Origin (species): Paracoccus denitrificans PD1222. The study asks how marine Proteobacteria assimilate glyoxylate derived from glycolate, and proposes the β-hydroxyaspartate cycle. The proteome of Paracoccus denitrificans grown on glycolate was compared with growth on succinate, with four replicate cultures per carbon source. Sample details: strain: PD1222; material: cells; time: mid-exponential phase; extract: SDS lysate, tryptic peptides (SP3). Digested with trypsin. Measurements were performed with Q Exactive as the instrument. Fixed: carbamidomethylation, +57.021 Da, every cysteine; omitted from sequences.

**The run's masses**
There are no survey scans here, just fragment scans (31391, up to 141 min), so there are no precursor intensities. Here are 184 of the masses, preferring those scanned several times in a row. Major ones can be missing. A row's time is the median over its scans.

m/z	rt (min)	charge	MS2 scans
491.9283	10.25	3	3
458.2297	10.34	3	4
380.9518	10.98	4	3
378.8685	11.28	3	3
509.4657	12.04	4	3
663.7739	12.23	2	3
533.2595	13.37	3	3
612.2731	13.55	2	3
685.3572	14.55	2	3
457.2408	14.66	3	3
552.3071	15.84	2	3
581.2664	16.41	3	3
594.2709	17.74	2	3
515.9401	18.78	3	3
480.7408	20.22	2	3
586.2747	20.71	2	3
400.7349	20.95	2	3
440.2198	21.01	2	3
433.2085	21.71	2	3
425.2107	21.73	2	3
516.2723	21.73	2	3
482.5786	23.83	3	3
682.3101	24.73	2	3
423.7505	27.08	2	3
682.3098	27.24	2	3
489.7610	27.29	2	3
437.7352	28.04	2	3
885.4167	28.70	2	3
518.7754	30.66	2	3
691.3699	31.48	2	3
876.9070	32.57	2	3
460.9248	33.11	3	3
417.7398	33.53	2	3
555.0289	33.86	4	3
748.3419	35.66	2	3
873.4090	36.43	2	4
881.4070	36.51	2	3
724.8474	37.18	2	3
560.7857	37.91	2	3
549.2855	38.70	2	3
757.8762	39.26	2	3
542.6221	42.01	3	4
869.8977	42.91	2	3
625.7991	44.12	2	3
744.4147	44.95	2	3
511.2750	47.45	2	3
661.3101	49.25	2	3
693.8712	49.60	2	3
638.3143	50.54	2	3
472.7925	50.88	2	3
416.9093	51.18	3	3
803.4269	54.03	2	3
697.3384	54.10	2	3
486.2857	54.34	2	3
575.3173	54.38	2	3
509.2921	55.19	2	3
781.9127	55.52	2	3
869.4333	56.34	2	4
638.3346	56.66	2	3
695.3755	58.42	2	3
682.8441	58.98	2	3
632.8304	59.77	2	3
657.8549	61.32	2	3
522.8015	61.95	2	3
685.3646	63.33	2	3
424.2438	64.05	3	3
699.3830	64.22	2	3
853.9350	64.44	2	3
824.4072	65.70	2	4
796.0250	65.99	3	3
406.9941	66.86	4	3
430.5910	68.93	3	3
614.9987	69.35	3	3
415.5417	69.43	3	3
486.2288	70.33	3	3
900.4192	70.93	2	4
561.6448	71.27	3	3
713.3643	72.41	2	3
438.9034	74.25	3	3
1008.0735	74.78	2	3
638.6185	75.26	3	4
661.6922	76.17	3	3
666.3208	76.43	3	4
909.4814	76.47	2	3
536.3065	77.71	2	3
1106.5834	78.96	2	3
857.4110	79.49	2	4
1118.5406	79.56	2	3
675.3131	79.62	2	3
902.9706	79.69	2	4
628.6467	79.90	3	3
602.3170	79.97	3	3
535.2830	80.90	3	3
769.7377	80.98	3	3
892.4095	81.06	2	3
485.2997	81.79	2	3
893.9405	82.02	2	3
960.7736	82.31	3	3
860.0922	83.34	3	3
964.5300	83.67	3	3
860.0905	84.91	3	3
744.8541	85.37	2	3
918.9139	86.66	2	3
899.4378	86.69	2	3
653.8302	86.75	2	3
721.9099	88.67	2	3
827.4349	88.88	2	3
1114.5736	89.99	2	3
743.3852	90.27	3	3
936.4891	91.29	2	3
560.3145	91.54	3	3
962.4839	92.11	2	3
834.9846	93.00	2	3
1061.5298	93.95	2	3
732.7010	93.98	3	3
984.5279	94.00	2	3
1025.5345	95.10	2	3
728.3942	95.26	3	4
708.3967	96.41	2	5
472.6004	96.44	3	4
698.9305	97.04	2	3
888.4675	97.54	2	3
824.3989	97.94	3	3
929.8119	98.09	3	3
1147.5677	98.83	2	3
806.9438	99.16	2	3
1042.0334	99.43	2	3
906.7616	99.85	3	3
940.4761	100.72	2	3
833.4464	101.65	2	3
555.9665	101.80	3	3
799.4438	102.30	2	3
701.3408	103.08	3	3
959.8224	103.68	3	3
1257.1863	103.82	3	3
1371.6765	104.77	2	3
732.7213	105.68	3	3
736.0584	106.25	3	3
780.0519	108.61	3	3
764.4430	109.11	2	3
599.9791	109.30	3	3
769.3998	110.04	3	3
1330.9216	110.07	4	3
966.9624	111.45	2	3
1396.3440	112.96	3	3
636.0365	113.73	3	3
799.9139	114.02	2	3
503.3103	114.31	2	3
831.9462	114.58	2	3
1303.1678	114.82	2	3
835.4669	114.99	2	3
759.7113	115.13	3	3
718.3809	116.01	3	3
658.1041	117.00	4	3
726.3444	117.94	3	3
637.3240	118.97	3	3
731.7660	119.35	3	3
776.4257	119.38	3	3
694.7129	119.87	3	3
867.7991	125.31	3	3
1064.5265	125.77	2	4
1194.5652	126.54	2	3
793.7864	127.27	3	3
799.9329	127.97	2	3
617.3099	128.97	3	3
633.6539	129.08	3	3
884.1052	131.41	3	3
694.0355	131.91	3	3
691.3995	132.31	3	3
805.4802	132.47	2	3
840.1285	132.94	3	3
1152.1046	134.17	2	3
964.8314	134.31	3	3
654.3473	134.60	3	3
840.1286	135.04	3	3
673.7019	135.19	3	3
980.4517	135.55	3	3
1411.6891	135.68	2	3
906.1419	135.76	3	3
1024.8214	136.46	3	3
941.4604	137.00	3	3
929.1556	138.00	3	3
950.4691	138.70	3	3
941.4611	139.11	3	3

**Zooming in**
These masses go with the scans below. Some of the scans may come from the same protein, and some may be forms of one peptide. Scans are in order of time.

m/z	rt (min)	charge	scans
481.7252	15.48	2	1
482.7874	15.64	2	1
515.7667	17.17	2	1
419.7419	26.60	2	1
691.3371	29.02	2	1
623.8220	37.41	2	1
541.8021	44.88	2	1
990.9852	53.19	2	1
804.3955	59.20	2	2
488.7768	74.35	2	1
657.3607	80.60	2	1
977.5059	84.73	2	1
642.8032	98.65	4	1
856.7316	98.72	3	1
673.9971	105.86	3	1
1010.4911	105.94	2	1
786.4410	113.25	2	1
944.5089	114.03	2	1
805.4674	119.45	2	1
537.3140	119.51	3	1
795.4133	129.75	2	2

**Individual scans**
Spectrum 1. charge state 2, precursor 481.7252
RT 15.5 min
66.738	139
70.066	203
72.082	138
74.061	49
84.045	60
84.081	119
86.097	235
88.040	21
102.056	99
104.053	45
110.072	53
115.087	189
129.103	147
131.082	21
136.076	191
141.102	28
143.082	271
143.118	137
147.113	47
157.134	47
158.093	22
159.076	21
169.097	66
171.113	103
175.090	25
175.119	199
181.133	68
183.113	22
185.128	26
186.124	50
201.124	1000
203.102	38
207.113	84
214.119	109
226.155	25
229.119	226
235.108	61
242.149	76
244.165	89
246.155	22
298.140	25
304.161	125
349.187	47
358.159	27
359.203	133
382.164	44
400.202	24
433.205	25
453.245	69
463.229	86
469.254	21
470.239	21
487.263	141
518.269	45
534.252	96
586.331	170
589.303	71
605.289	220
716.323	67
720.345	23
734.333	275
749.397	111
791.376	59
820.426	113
Fragment assignments:
201.124 a_2
734.333 y_6
86.097 immonium L/I
229.119 b_2
605.289 y_5
175.119 y_1
304.161 y_2
102.056 immonium E
534.252 y_4
716.323 y_6-H2O
84.045 immonium E-H2O
74.061 immonium T
358.159 b_3
433.205 y_3
158.093 y_1-NH3
88.040 a_1
First choice: DLEATEER, probability 0.99
From: DNA repair protein RecN (Pden_4484, A1BAK4)
Probably co-isolated: AVAMASGAAGR (2+, m/z 481.25): b_2 171.113, b_3 242.149, y_6 518.269, y_7 589.303, y_8 720.345

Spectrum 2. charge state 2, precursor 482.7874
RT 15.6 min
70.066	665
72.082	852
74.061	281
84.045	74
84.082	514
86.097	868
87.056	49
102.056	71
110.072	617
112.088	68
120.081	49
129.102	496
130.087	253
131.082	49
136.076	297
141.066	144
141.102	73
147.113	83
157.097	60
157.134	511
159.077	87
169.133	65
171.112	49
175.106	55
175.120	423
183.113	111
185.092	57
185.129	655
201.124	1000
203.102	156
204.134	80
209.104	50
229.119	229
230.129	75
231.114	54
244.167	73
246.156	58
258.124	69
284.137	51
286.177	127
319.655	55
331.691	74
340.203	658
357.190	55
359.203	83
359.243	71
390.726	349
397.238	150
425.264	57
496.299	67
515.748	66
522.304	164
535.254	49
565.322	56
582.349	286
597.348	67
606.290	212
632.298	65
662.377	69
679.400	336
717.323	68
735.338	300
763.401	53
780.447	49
Fragment assignments:
86.097 immonium L/I
70.066 immonium P
340.203 y_6^2
185.129 b_2
157.134 a_2
175.120 y_1
390.726 y_7^2
679.400 y_6
582.349 y_5
74.061 immonium T
286.177 b_3
331.691 y_6-NH3^2
662.377 y_6-NH3
112.088 immonium R-NH3
565.322 y_5-NH3
780.447 y_7
First choice: AITPPGRPR, probability 0.99
From: NUDIX hydrolase (Pden_3980, A1B952)

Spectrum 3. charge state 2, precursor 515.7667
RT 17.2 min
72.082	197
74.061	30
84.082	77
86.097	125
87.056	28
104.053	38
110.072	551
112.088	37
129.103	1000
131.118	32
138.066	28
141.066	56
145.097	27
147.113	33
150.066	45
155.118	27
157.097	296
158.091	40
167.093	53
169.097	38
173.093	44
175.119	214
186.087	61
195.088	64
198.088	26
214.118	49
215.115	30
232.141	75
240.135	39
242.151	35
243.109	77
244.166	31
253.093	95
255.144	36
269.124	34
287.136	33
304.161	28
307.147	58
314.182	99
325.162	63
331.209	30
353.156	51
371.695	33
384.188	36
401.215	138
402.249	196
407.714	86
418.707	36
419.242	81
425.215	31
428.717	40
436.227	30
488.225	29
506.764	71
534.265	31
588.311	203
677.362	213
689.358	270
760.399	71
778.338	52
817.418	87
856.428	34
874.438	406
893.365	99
Fragment assignments:
129.103 a_2
874.438 y_10
157.097 b_2
689.358 y_7
175.119 y_1
588.311 y_6
72.082 immonium V
402.249 y_4
314.182 y_3-NH3
817.418 y_9
232.141 y_2
506.764 precursor-H2O^2
760.399 y_8
186.087 internal GGA
214.118 b_3
173.093 internal AT
428.717 y_10-H2O^2
158.091 y_1-NH3
112.088 immonium R-NH3
287.136 internal GGAT
371.695 y_8-H2O^2
425.215 b_6-H2O
331.209 y_3
74.061 immonium T
215.115 y_2-NH3
145.097 internal AT-CO
First choice: GVGGATADAVGR, probability 0.99
From: DNA repair protein RecN (Pden_4484, A1BAK4)
Probably co-isolated: HDEDDFPR (2+, m/z 515.71): b_2 253.093, y_3 419.242, y_4 534.265, y_6 778.338, y_7 893.365

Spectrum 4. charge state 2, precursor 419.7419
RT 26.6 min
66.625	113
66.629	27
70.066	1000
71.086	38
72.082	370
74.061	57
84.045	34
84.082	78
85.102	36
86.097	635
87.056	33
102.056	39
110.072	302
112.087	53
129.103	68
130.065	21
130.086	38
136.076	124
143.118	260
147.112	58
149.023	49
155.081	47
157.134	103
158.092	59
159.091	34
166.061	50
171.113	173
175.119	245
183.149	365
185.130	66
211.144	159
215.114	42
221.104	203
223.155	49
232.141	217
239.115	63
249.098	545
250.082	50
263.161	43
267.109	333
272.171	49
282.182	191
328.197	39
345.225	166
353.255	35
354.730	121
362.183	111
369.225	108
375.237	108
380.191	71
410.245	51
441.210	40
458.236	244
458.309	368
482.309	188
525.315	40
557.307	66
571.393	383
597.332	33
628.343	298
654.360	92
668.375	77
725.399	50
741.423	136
Fragment assignments:
70.066 immonium P
86.097 immonium L/I
175.119 y_1
482.309 y_4
369.225 y_3
157.134 a_2
654.360 y_6
185.130 b_2
158.092 y_1-NH3
112.087 immonium R-NH3
725.399 y_7
272.171 y_2
597.332 y_5
First choice: LAGDLPPR, probability 0.75 / AVADLPPR, probability 0.25
The evidence is split between these peptides.
From: NUDIX hydrolase (Pden_3980, A1B952), if the peptide is right
Probably co-isolated: PLAVPEGR (2+, m/z 419.74): b_2 211.144, y_2 232.141, b_3 282.182, y_4 458.236, y_5 557.307, y_6 628.343, y_7 741.423

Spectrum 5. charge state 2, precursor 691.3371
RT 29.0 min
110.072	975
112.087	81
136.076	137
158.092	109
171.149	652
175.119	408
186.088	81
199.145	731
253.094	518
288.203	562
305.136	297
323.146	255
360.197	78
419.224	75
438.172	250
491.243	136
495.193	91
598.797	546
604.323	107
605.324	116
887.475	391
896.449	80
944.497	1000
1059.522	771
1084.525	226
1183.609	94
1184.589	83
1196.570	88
Fragment assignments:
944.497 y_9
110.072 immonium H
1059.522 y_10
598.797 y_11^2
253.094 internal HD
175.119 y_1
887.475 y_8
305.136 b_3-H2O
323.146 b_3
438.172 b_4
491.243 y_4
158.092 a_2
604.323 y_5
495.193 b_5
112.087 immonium R-NH3
186.088 b_2
360.197 y_3
First choice: NAHDGPSVLMGQR, probability 0.99
From: NUDIX hydrolase (Pden_3980, A1B952)

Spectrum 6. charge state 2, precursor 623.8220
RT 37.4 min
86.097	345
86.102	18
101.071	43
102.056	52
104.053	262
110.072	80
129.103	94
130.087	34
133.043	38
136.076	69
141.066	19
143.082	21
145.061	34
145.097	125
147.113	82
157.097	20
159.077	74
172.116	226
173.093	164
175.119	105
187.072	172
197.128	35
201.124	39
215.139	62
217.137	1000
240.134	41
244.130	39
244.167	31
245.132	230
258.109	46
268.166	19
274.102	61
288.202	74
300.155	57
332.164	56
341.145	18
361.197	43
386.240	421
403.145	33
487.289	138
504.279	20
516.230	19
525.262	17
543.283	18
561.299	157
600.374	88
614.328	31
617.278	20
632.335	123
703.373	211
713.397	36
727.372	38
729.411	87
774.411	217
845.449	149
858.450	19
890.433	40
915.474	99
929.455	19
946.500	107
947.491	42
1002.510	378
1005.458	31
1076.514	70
Fragment assignments:
217.137 a_2
386.240 y_4
1002.510 y_10
86.097 immonium L/I
104.053 immonium M
245.132 b_2
187.072 internal GE
487.289 y_5
915.474 y_9
129.103 y_1-H2O
600.374 y_6
729.411 y_7
147.113 y_1
159.077 internal GE-CO
215.139 internal IT
274.102 internal SGE
332.164 b_3
102.056 immonium E
240.134 internal PAA
201.124 y_2-NH3
197.128 internal IT-H2O
145.061 internal SG
130.087 y_1-NH3
403.145 internal SGEE
143.082 internal AA
858.450 y_8
First choice: MLSGEEITPAAK, probability 0.99
From: DNA repair protein RecN (Pden_4484, A1BAK4)

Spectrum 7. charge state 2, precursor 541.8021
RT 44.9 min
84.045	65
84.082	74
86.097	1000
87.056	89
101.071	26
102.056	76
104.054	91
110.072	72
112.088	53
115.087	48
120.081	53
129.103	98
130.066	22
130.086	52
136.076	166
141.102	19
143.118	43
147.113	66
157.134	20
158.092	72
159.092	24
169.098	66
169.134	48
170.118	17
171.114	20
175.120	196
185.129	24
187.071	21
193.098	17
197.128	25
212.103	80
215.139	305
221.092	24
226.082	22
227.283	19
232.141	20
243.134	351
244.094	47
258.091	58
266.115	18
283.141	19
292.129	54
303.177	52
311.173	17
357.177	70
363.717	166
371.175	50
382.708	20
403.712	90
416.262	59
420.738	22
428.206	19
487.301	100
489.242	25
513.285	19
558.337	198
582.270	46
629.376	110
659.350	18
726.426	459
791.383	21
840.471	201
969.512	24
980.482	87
Fragment assignments:
86.097 immonium L/I
726.426 y_7
243.134 b_2
215.139 a_2
840.471 y_8
558.337 y_5
175.120 y_1
363.717 y_7^2
629.376 y_6
487.301 y_4
87.056 immonium N
212.103 internal NP
102.056 immonium E
158.092 y_1-NH3
357.177 b_3
169.098 internal PA
84.045 immonium E-H2O
416.262 y_3
112.088 immonium R-NH3
303.177 y_2
244.094 internal EN
101.071 immonium Q
969.512 y_9
185.129 internal AL
420.738 y_8^2
226.082 internal EN-H2O
157.134 internal AL-CO
141.102 internal PA-CO
283.141 internal NPA
311.173 internal PAAA
First choice: LENPAAALQR, probability 0.99
From: DNA repair protein RecN (Pden_4484, A1BAK4)

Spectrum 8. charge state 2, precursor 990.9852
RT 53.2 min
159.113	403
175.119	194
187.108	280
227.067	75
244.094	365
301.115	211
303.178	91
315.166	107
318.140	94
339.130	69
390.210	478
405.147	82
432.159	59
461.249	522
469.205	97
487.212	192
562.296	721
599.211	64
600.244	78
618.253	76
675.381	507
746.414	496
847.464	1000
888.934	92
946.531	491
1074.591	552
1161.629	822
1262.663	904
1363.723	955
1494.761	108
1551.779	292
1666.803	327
Fragment assignments:
847.464 y_8
1363.723 y_13
1262.663 y_12
1161.629 y_11
562.296 y_5
1074.591 y_10
461.249 y_4
675.381 y_6
746.414 y_7
946.531 y_9
390.210 y_3
159.113 a_2
244.094 internal QD
1666.803 y_16
1551.779 y_15
187.108 b_2
301.115 internal QDG
175.119 y_1
487.212 b_5
1494.761 y_14
315.166 b_3
469.205 b_5-H2O
888.934 y_17-H2O^2
303.178 y_2
405.147 internal DGMT
600.244 b_6-H2O
618.253 b_6
First choice: SVQDGMTTSQVTALTASQR, probability 0.99
From: DNA repair protein RecN (Pden_4484, A1BAK4)

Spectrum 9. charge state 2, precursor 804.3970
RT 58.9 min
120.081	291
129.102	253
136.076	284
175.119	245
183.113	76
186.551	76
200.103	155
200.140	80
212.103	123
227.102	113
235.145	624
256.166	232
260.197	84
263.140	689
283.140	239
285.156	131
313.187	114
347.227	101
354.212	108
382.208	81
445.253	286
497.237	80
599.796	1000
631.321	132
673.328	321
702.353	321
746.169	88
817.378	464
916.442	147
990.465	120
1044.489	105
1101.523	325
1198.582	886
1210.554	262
Fragment assignments:
599.796 y_13^2
1198.582 y_13
263.140 b_2
235.145 a_2
817.378 y_8
1101.523 y_12
673.328 y_14^2
702.353 y_7
120.081 immonium F
445.253 y_4
136.076 immonium Y
175.119 y_1
283.140 internal PGGA
200.103 internal AQ
916.442 y_9
631.321 y_6
285.156 internal GGAV
212.103 internal PGG
382.208 a_3
497.237 internal PGGAVD
First choice: YVFPGGAVDAADAQAR, probability 0.99
From: NUDIX hydrolase (Pden_3980, A1B952)

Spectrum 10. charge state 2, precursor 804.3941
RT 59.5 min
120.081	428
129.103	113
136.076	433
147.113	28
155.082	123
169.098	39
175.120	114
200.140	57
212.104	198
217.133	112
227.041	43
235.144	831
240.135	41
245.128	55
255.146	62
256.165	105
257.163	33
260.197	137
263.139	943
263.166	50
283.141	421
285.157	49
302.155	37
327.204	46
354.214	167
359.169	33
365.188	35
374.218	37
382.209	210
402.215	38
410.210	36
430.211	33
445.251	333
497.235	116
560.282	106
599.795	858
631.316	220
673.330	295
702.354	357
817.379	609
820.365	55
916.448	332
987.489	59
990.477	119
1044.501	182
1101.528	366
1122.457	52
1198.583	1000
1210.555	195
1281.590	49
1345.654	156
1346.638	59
Same precursor as scan 9. The peaks in common include scan 9's y_6, y_7, y_8, y_9, y_12, y_13, y_13^2 and y_14^2.
Fragment assignments:
1198.583 y_13
263.139 b_2
599.795 y_13^2
235.144 a_2
817.379 y_8
136.076 immonium Y
120.081 immonium F
283.141 internal PGGA
1101.528 y_12
702.354 y_7
445.251 y_4
916.448 y_9
673.330 y_14^2
631.316 y_6
382.209 a_3
212.104 internal PGG
1044.501 y_11
1345.654 y_14
155.082 internal PG
497.235 internal PGGAVD
175.120 y_1
560.282 y_5
987.489 y_10
245.128 b_2-H2O
285.157 internal GGAV
374.218 y_3
410.210 b_3
359.169 internal FPGG
First choice: YVFPGGAVDAADAQAR, probability 0.99
From: NUDIX hydrolase (Pden_3980, A1B952)

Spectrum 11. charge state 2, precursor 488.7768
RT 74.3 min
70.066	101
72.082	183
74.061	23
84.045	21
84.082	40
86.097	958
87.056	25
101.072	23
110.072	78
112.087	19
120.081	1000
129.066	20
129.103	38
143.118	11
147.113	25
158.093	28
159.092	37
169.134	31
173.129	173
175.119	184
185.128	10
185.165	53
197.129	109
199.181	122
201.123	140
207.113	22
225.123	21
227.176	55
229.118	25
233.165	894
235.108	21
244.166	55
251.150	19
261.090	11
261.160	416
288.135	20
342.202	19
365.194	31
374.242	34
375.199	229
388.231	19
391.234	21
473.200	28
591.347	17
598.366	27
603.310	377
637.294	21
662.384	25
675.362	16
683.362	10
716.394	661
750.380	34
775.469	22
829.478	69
Fragment assignments:
120.081 immonium F
86.097 immonium L/I
233.165 a_2
716.394 y_6
261.160 b_2
603.310 y_5
375.199 y_3
175.119 y_1
201.123 internal LD-CO
199.181 internal LL-CO
829.478 y_7
227.176 internal LL
374.242 b_3
473.200 y_4-NH3
158.093 y_1-NH3
229.118 internal LD
84.045 immonium E-H2O
342.202 internal LLD
112.087 immonium R-NH3
First choice: FLLLDAER, probability 0.99
From: NUDIX hydrolase (Pden_3980, A1B952)

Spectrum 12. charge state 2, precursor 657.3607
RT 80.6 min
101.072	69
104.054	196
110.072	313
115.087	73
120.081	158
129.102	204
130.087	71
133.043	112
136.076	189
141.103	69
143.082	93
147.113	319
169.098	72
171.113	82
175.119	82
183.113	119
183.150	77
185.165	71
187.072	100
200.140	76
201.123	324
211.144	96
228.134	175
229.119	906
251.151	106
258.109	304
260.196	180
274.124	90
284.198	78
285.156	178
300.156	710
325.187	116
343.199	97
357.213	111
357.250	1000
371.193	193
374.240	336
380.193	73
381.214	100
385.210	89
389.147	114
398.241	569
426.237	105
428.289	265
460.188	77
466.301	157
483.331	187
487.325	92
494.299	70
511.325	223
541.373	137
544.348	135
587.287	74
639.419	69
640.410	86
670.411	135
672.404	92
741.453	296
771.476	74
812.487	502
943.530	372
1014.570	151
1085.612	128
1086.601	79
Fragment assignments:
357.250 y_3
229.119 b_2
300.156 b_3
812.487 y_8
943.530 y_9
201.123 a_2
147.113 y_1
258.109 internal DAA
741.453 y_7
428.289 y_4
129.102 y_1-H2O
104.054 immonium M
371.193 b_4
260.196 y_2
1014.570 y_10
541.373 y_5
670.411 y_6
1085.612 y_11
389.147 internal DAAM
187.072 internal DA
343.199 a_4
211.144 internal PL
143.082 internal AA
274.124 internal AAM
385.210 internal AAEL
183.150 internal PL-CO
115.087 internal AA-CO
169.098 internal AP
130.087 y_1-NH3
141.103 internal AP-CO
First choice: LDAAMAAELAPLK, probability 0.99
From: DNA repair protein RecN (Pden_4484, A1BAK4)

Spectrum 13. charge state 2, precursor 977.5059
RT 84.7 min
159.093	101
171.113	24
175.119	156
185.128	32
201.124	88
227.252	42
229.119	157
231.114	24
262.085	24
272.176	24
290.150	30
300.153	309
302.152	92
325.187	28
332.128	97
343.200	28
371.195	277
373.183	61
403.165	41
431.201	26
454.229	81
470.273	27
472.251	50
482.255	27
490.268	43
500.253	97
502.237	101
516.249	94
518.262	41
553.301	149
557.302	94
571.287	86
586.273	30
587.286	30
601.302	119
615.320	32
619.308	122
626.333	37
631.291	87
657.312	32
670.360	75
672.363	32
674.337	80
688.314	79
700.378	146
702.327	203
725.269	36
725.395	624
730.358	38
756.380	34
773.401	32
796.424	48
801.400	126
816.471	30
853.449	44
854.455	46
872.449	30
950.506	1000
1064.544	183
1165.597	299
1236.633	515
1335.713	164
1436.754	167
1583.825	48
Fragment assignments:
950.506 y_10
725.395 y_7
1236.633 y_13
300.153 b_3
1165.597 y_12
371.195 b_4
1064.544 y_11
1436.754 y_15
1335.713 y_14
229.119 b_2
175.119 y_1
700.378 b_7-H2O
619.308 b_6
601.302 b_6-H2O
500.253 b_5-H2O
557.302 y_5
201.124 a_2
796.424 y_8
1583.825 y_16
854.455 y_18-H2O^2
853.449 y_9
490.268 a_5
518.262 b_5
185.128 internal IA
290.150 y_2
872.449 b_9-H2O
343.200 a_4
171.113 internal VA
First choice: DIAAFTVATNPGAPAGPLDR, probability 0.99
From: DNA repair protein RecN (Pden_4484, A1BAK4)

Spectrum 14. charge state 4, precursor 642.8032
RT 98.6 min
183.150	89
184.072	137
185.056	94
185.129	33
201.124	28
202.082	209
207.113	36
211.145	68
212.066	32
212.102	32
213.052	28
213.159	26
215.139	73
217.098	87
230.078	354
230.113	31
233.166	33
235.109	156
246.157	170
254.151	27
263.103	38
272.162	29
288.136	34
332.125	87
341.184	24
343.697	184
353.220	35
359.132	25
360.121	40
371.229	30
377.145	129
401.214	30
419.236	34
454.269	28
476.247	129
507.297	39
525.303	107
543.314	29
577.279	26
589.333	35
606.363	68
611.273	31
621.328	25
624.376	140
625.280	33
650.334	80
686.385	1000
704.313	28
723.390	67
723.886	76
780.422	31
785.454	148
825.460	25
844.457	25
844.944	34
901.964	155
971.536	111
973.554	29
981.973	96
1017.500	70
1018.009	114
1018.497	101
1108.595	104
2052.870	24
Fragment assignments:
686.385 y_6
230.078 b_2
202.082 a_2
343.697 y_6^2
246.157 y_2
235.109 internal FS
901.964 y_15^2
785.454 y_7
377.145 b_3
476.247 y_4
1018.009 y_17^2 M+1
971.536 y_8
1108.595 y_9
981.973 y_16^2
183.150 internal PL-CO
217.098 internal FS-H2O
723.886 y_12^2 M+1
215.139 internal LT
1017.500 y_17^2
211.145 internal PL
723.390 y_12^2
360.121 b_3-NH3
263.103 internal DF
207.113 internal FS-CO
589.333 y_5
212.066 b_2-H2O
230.113 y_4-NH3^2
201.124 internal LS
213.052 b_2-NH3
359.132 b_3-H2O
844.457 y_14^2
First choice: NDFSAACDELSHLHWVPLTEAR, probability 0.99
From: NUDIX hydrolase (Pden_3980, A1B952)

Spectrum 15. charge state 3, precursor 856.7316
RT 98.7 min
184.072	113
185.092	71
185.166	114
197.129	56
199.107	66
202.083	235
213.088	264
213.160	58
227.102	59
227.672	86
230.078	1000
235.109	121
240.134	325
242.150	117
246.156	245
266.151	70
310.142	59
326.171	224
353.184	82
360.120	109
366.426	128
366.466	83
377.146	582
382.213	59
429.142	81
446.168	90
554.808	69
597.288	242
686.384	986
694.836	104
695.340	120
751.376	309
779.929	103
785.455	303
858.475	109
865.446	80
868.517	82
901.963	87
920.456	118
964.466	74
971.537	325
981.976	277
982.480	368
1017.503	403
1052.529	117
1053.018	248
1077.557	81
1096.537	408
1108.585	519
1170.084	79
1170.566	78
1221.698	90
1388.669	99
The same neutral mass as scan 14, in a different charge state and at about the same time. Recurring here: scan 14's y_2, y_6, y_7, y_8, y_9, y_15^2, y_16^2 and y_17^2.
Fragment assignments:
230.078 b_2
686.384 y_6
377.146 b_3
1108.585 y_9
1096.537 y_19^2
1017.503 y_17^2
982.480 y_16^2 M+1
971.537 y_8
785.455 y_7
981.976 y_16^2
1053.018 y_18^2
246.156 y_2
202.083 a_2
235.109 internal FS
360.120 b_3-NH3
779.929 y_13^2
446.168 b_4-H2O
901.963 y_15^2
1170.084 y_20^2
554.808 y_9^2
197.129 internal VP
First choice: NDFSAACDELSHLHWVPLTEAR, probability 0.90
From: NUDIX hydrolase (Pden_3980, A1B952)

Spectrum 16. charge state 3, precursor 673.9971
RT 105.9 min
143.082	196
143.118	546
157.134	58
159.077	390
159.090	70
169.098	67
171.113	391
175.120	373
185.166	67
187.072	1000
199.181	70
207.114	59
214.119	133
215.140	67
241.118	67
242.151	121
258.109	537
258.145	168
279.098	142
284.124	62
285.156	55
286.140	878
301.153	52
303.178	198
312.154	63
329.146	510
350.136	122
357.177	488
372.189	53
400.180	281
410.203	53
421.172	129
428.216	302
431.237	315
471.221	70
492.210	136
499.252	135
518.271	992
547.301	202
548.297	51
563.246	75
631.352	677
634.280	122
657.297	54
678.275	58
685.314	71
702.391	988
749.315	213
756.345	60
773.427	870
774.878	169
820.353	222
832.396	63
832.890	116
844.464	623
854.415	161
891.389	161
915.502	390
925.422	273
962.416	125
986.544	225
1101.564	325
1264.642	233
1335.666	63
Fragment assignments:
187.072 b_2
518.271 y_4
702.391 y_6
286.140 b_3
773.427 y_7
631.352 y_5
844.464 y_8
143.118 internal AV-CO
258.109 internal AAD
329.146 internal AAAD
357.177 b_4
171.113 internal AV
159.077 a_2
915.502 y_9
175.120 y_1
1101.564 y_11
431.237 y_3
428.216 b_5
1264.642 y_12
986.544 y_10
303.178 y_2
143.082 internal AA
258.145 a_3
279.098 internal YD
499.252 b_6
214.119 internal AAA
421.172 internal DAAY
350.136 internal AYD
242.151 internal AVA
685.314 b_8
1335.666 y_13
285.156 internal AAAA
410.203 b_5-H2O
First choice: DAVAAADAAYDAAAAALSQQR, probability 0.99
From: DNA repair protein RecN (Pden_4484, A1BAK4)

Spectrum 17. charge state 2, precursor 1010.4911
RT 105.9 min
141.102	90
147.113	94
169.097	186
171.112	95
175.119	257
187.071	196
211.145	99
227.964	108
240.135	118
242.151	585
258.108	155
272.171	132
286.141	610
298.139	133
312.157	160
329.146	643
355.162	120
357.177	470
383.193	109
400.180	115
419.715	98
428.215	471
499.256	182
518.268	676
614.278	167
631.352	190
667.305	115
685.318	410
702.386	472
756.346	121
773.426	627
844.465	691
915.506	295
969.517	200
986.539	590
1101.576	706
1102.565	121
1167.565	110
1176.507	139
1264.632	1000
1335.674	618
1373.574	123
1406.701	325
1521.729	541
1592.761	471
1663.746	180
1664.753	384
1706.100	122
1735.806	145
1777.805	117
Same neutral mass as scan 16, at another charge and at about the same time. Shared peaks include scan 16's y_6, y_7, y_8, y_9, y_10, y_11, y_12 and y_13.
Fragment assignments:
1264.632 y_12
1101.576 y_11
844.465 y_8
518.268 y_4
329.146 internal AAAD
773.426 y_7
1335.674 y_13
286.141 b_3
986.539 y_10
242.151 internal AVA
1521.729 y_15
702.386 y_6
428.215 b_5
1592.761 y_16
357.177 b_4
685.318 b_8
1406.701 y_14
915.506 y_9
175.119 y_1
969.517 y_10-NH3
187.071 b_2
631.352 y_5
499.256 b_6
614.278 b_7
258.108 internal AAD
1176.507 b_13
756.346 b_9
667.305 b_8-H2O
171.112 internal AV
First choice: DAVAAADAAYDAAAAALSQQR, probability 0.99
From: DNA repair protein RecN (Pden_4484, A1BAK4)

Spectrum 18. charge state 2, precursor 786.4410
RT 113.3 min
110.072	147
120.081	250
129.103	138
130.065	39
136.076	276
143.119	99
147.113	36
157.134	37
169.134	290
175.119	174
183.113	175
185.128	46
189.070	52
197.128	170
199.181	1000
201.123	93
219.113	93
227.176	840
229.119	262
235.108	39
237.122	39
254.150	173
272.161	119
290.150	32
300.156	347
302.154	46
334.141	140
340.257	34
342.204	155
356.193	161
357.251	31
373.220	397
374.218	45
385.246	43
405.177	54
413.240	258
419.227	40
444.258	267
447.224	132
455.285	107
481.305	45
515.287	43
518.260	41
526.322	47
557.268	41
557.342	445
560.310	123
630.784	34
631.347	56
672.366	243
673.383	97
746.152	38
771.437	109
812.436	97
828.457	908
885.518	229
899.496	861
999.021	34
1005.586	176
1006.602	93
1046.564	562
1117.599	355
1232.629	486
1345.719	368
Fragment assignments:
199.181 a_2
828.457 y_8
899.496 y_9
227.176 b_2
1046.564 y_10
1232.629 y_12
557.342 y_5
373.220 y_3
1345.719 y_13
1117.599 y_11
300.156 internal LDA
444.258 y_4
229.119 internal LD
413.240 internal LLDA
120.081 immonium F
672.366 y_6
175.119 y_1
356.193 y_3-NH3
342.204 internal LLD
334.141 internal DAF
447.224 internal LDAF
771.437 y_7
455.285 b_4
219.113 internal AF
201.123 internal LD-CO
405.177 internal DAFA
526.322 b_5
185.128 internal LA
157.134 internal LA-CO
340.257 b_3
290.150 internal AFA
First choice: LLLDAFAGVDLAPTR, probability 0.99
From: DNA repair protein RecN (Pden_4484, A1BAK4)

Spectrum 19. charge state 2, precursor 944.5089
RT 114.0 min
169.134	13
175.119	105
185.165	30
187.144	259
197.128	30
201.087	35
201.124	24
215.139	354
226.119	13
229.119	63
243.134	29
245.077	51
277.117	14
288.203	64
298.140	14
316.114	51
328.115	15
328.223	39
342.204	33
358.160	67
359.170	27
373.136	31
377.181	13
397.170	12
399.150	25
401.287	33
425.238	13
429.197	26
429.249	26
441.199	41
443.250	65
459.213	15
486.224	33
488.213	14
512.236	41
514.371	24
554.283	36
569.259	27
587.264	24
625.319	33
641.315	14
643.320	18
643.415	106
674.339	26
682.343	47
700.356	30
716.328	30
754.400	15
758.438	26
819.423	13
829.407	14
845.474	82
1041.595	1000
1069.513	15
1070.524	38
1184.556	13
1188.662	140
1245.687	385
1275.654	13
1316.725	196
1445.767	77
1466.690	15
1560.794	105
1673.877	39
Fragment assignments:
1041.595 y_9
1245.687 y_11
215.139 b_2
187.144 a_2
1316.725 y_12
1188.662 y_10
643.415 y_5
1560.794 y_14
175.119 y_1
845.474 y_7
1445.767 y_13
358.160 internal LDE
443.250 b_4
288.203 y_2
229.119 internal LD
245.077 internal DE
316.114 internal DEA
682.343 b_7-H2O
328.223 b_3
1673.877 y_15
554.283 b_5-H2O
201.087 internal EA
401.287 y_3
625.319 b_6-H2O
342.204 internal LLD
373.136 internal DEAG
197.128 b_2-H2O
700.356 b_7
243.134 internal EL
758.438 y_6
429.197 internal LDEA
201.124 internal LD-CO
514.371 y_4
829.407 b_8-H2O
641.315 internal PVSDEL
425.238 b_4-H2O
First choice: TLLDEAGFPVSDELIIR, probability 0.99
From: DNA repair protein RecN (Pden_4484, A1BAK4)

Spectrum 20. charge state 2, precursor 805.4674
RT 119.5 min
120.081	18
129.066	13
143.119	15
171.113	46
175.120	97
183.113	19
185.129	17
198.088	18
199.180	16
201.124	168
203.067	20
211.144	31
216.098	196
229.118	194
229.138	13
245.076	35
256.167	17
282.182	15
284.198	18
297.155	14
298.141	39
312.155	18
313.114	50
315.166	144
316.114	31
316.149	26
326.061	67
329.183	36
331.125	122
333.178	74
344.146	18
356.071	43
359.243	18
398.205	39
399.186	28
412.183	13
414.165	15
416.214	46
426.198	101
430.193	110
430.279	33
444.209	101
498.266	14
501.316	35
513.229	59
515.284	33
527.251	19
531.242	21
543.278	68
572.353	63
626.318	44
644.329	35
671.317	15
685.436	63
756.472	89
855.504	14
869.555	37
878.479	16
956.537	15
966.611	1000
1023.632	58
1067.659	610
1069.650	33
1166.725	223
Fragment assignments:
966.611 y_10
1067.659 y_11
1166.725 y_12
216.098 internal SQ
229.118 b_2
201.124 a_2
315.166 internal SQV
331.125 internal DSQ
430.193 internal DSQV
444.209 b_4
426.198 b_4-H2O
175.120 y_1
756.472 y_8
543.278 b_5
572.353 y_6
685.436 y_7
313.114 internal DSQ-H2O
416.214 a_4
626.318 b_6-H2O
298.141 b_3-H2O
869.555 y_9
329.183 internal QVT
644.329 b_6
501.316 y_5
515.284 a_5
430.279 y_4
211.144 internal PL
316.149 b_3
203.067 internal DS
359.243 y_3
198.088 internal SQ-H2O
185.129 internal LA
256.167 internal ALA
282.182 internal PLA
297.155 internal SQV-H2O
First choice: IDSQVTPLALAAAALR, probability 0.99
From: NUDIX hydrolase (Pden_3980, A1B952)

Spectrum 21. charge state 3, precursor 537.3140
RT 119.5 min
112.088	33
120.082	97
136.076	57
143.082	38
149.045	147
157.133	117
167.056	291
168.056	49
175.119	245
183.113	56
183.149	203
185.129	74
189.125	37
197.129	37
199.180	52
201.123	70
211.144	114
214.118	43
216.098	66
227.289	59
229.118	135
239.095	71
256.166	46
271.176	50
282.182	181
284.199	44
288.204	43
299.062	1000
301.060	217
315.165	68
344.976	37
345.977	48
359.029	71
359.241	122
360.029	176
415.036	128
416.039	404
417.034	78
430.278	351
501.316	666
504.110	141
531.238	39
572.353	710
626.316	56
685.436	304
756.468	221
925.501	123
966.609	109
The same neutral mass as scan 20, in a different charge state and at about the same time. The peaks in common include scan 20's y_1, y_3, y_4, y_5, y_6, y_7, y_8 and y_10.
Fragment assignments:
572.353 y_6
501.316 y_5
430.278 y_4
685.436 y_7
175.119 y_1
756.468 y_8
183.149 internal PL-CO
282.182 internal PLA
229.118 b_2
925.501 b_9
359.241 y_3
157.133 internal LA-CO
211.144 internal PL
966.609 y_10
185.129 internal LA
201.123 a_2
315.165 internal SQV
216.098 internal SQ
626.316 b_6-H2O
271.176 y_2-NH3
256.166 internal ALA
214.118 internal AAA
288.204 y_2
143.082 internal AA
112.088 immonium R-NH3
First choice: IDSQVTPLALAAAALR, probability 0.99
From: NUDIX hydrolase (Pden_3980, A1B952)

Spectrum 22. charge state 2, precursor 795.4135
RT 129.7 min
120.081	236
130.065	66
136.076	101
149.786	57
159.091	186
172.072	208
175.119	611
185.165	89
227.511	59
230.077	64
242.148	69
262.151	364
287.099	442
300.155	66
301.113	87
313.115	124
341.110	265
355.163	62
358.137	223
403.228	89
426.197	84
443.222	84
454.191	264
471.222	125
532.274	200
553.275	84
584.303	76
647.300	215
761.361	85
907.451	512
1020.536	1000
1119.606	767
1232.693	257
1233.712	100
Fragment assignments:
1020.536 y_8
1119.606 y_9
175.119 y_1
907.451 y_7
287.099 b_3
341.110 b_4-NH3
454.191 b_5-NH3
1232.693 y_10
120.081 immonium F
358.137 b_4
647.300 y_5
172.072 b_2
532.274 y_4
471.222 b_5
403.228 y_3
301.113 internal NDA
443.222 a_5
300.155 internal DAL
230.077 internal ND
First choice: GNDALVLIFDEIDR, probability 0.99
From: DNA repair protein RecN (Pden_4484, A1BAK4)

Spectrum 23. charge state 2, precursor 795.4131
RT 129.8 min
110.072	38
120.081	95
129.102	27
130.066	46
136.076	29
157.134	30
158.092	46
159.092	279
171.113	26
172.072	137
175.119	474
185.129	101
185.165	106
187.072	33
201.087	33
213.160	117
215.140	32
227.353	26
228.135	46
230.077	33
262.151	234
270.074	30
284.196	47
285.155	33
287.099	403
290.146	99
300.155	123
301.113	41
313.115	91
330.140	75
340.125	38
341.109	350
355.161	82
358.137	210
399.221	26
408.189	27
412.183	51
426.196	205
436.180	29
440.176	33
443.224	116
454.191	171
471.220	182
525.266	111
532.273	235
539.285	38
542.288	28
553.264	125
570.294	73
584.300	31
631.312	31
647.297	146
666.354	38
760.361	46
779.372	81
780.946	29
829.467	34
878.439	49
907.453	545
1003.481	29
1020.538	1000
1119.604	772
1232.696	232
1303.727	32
Same precursor as scan 22 and at about the same time. Recurring here: that scan's b_5, y_1, y_4, y_5, y_7, y_8, y_9 and y_10.
Fragment assignments:
1020.538 y_8
1119.604 y_9
907.453 y_7
175.119 y_1
287.099 b_3
341.109 b_4-NH3
532.273 y_4
1232.696 y_10
358.137 b_4
471.220 b_5
454.191 b_5-NH3
647.297 y_5
172.072 b_2
553.264 b_6-NH3
300.155 internal DAL
213.160 internal LV
443.224 a_5
185.165 internal LV-CO
185.129 internal AL
290.146 y_2
120.081 immonium F
330.140 a_4
570.294 b_6
284.196 internal ALV
158.092 y_1-NH3
301.113 internal NDA
340.125 b_4-H2O
187.072 internal DA
230.077 internal ND
1303.727 y_11
157.134 internal AL-CO
270.074 b_3-NH3
399.221 internal DALV
First choice: GNDALVLIFDEIDR, probability 0.98
From: DNA repair protein RecN (Pden_4484, A1BAK4)

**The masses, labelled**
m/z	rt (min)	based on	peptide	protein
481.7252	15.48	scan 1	DLEATEER	DNA repair protein RecN (A1BAK4)
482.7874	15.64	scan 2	AITPPGRPR	NUDIX hydrolase (A1B952)
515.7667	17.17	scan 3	GVGGATADAVGR	DNA repair protein RecN (A1BAK4)
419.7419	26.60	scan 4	LAGDLPPR (uncertain)	NUDIX hydrolase (A1B952), if the peptide is right
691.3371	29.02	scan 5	NAHDGPSVLMGQR	NUDIX hydrolase (A1B952)
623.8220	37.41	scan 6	MLSGEEITPAAK	DNA repair protein RecN (A1BAK4)
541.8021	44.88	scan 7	LENPAAALQR	DNA repair protein RecN (A1BAK4)
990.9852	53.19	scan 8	SVQDGMTTSQVTALTASQR	DNA repair protein RecN (A1BAK4)
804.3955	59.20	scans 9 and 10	YVFPGGAVDAADAQAR	NUDIX hydrolase (A1B952)
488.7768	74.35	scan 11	FLLLDAER	NUDIX hydrolase (A1B952)
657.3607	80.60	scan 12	LDAAMAAELAPLK	DNA repair protein RecN (A1BAK4)
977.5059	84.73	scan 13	DIAAFTVATNPGAPAGPLDR	DNA repair protein RecN (A1BAK4)
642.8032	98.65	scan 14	NDFSAACDELSHLHWVPLTEAR	NUDIX hydrolase (A1B952)
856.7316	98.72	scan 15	NDFSAACDELSHLHWVPLTEAR	NUDIX hydrolase (A1B952)
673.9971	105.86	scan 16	DAVAAADAAYDAAAAALSQQR	DNA repair protein RecN (A1BAK4)
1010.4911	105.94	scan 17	DAVAAADAAYDAAAAALSQQR	DNA repair protein RecN (A1BAK4)
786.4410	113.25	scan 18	LLLDAFAGVDLAPTR	DNA repair protein RecN (A1BAK4)
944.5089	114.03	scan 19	TLLDEAGFPVSDELIIR	DNA repair protein RecN (A1BAK4)
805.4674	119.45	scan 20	IDSQVTPLALAAAALR	NUDIX hydrolase (A1B952)
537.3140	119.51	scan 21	IDSQVTPLALAAAALR	NUDIX hydrolase (A1B952)
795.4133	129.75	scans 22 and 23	GNDALVLIFDEIDR	DNA repair protein RecN (A1BAK4)

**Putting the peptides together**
- Scans 1, 3, 6, 7, 8, 12, 13, 16, 17, 18, 19, 22 and 23: 11 peptides of DNA repair protein RecN (Pden_4484, A1BAK4). These scans cover residues 78-94, 144-158, 259-268, 293-300, 344-364, 371-383, 404-423, 444-469, 502-520 and 527-538 of its 547 residues.
- Scans 2, 5, 9, 10, 11, 14, 15, 20 and 21: 6 peptides of NUDIX hydrolase (Pden_3980, A1B952). These scans cover residues 29-41, 52-67, 86-101, 142-150, 156-163 and 169-190 of its 239 residues. Scan 4 may belong here too.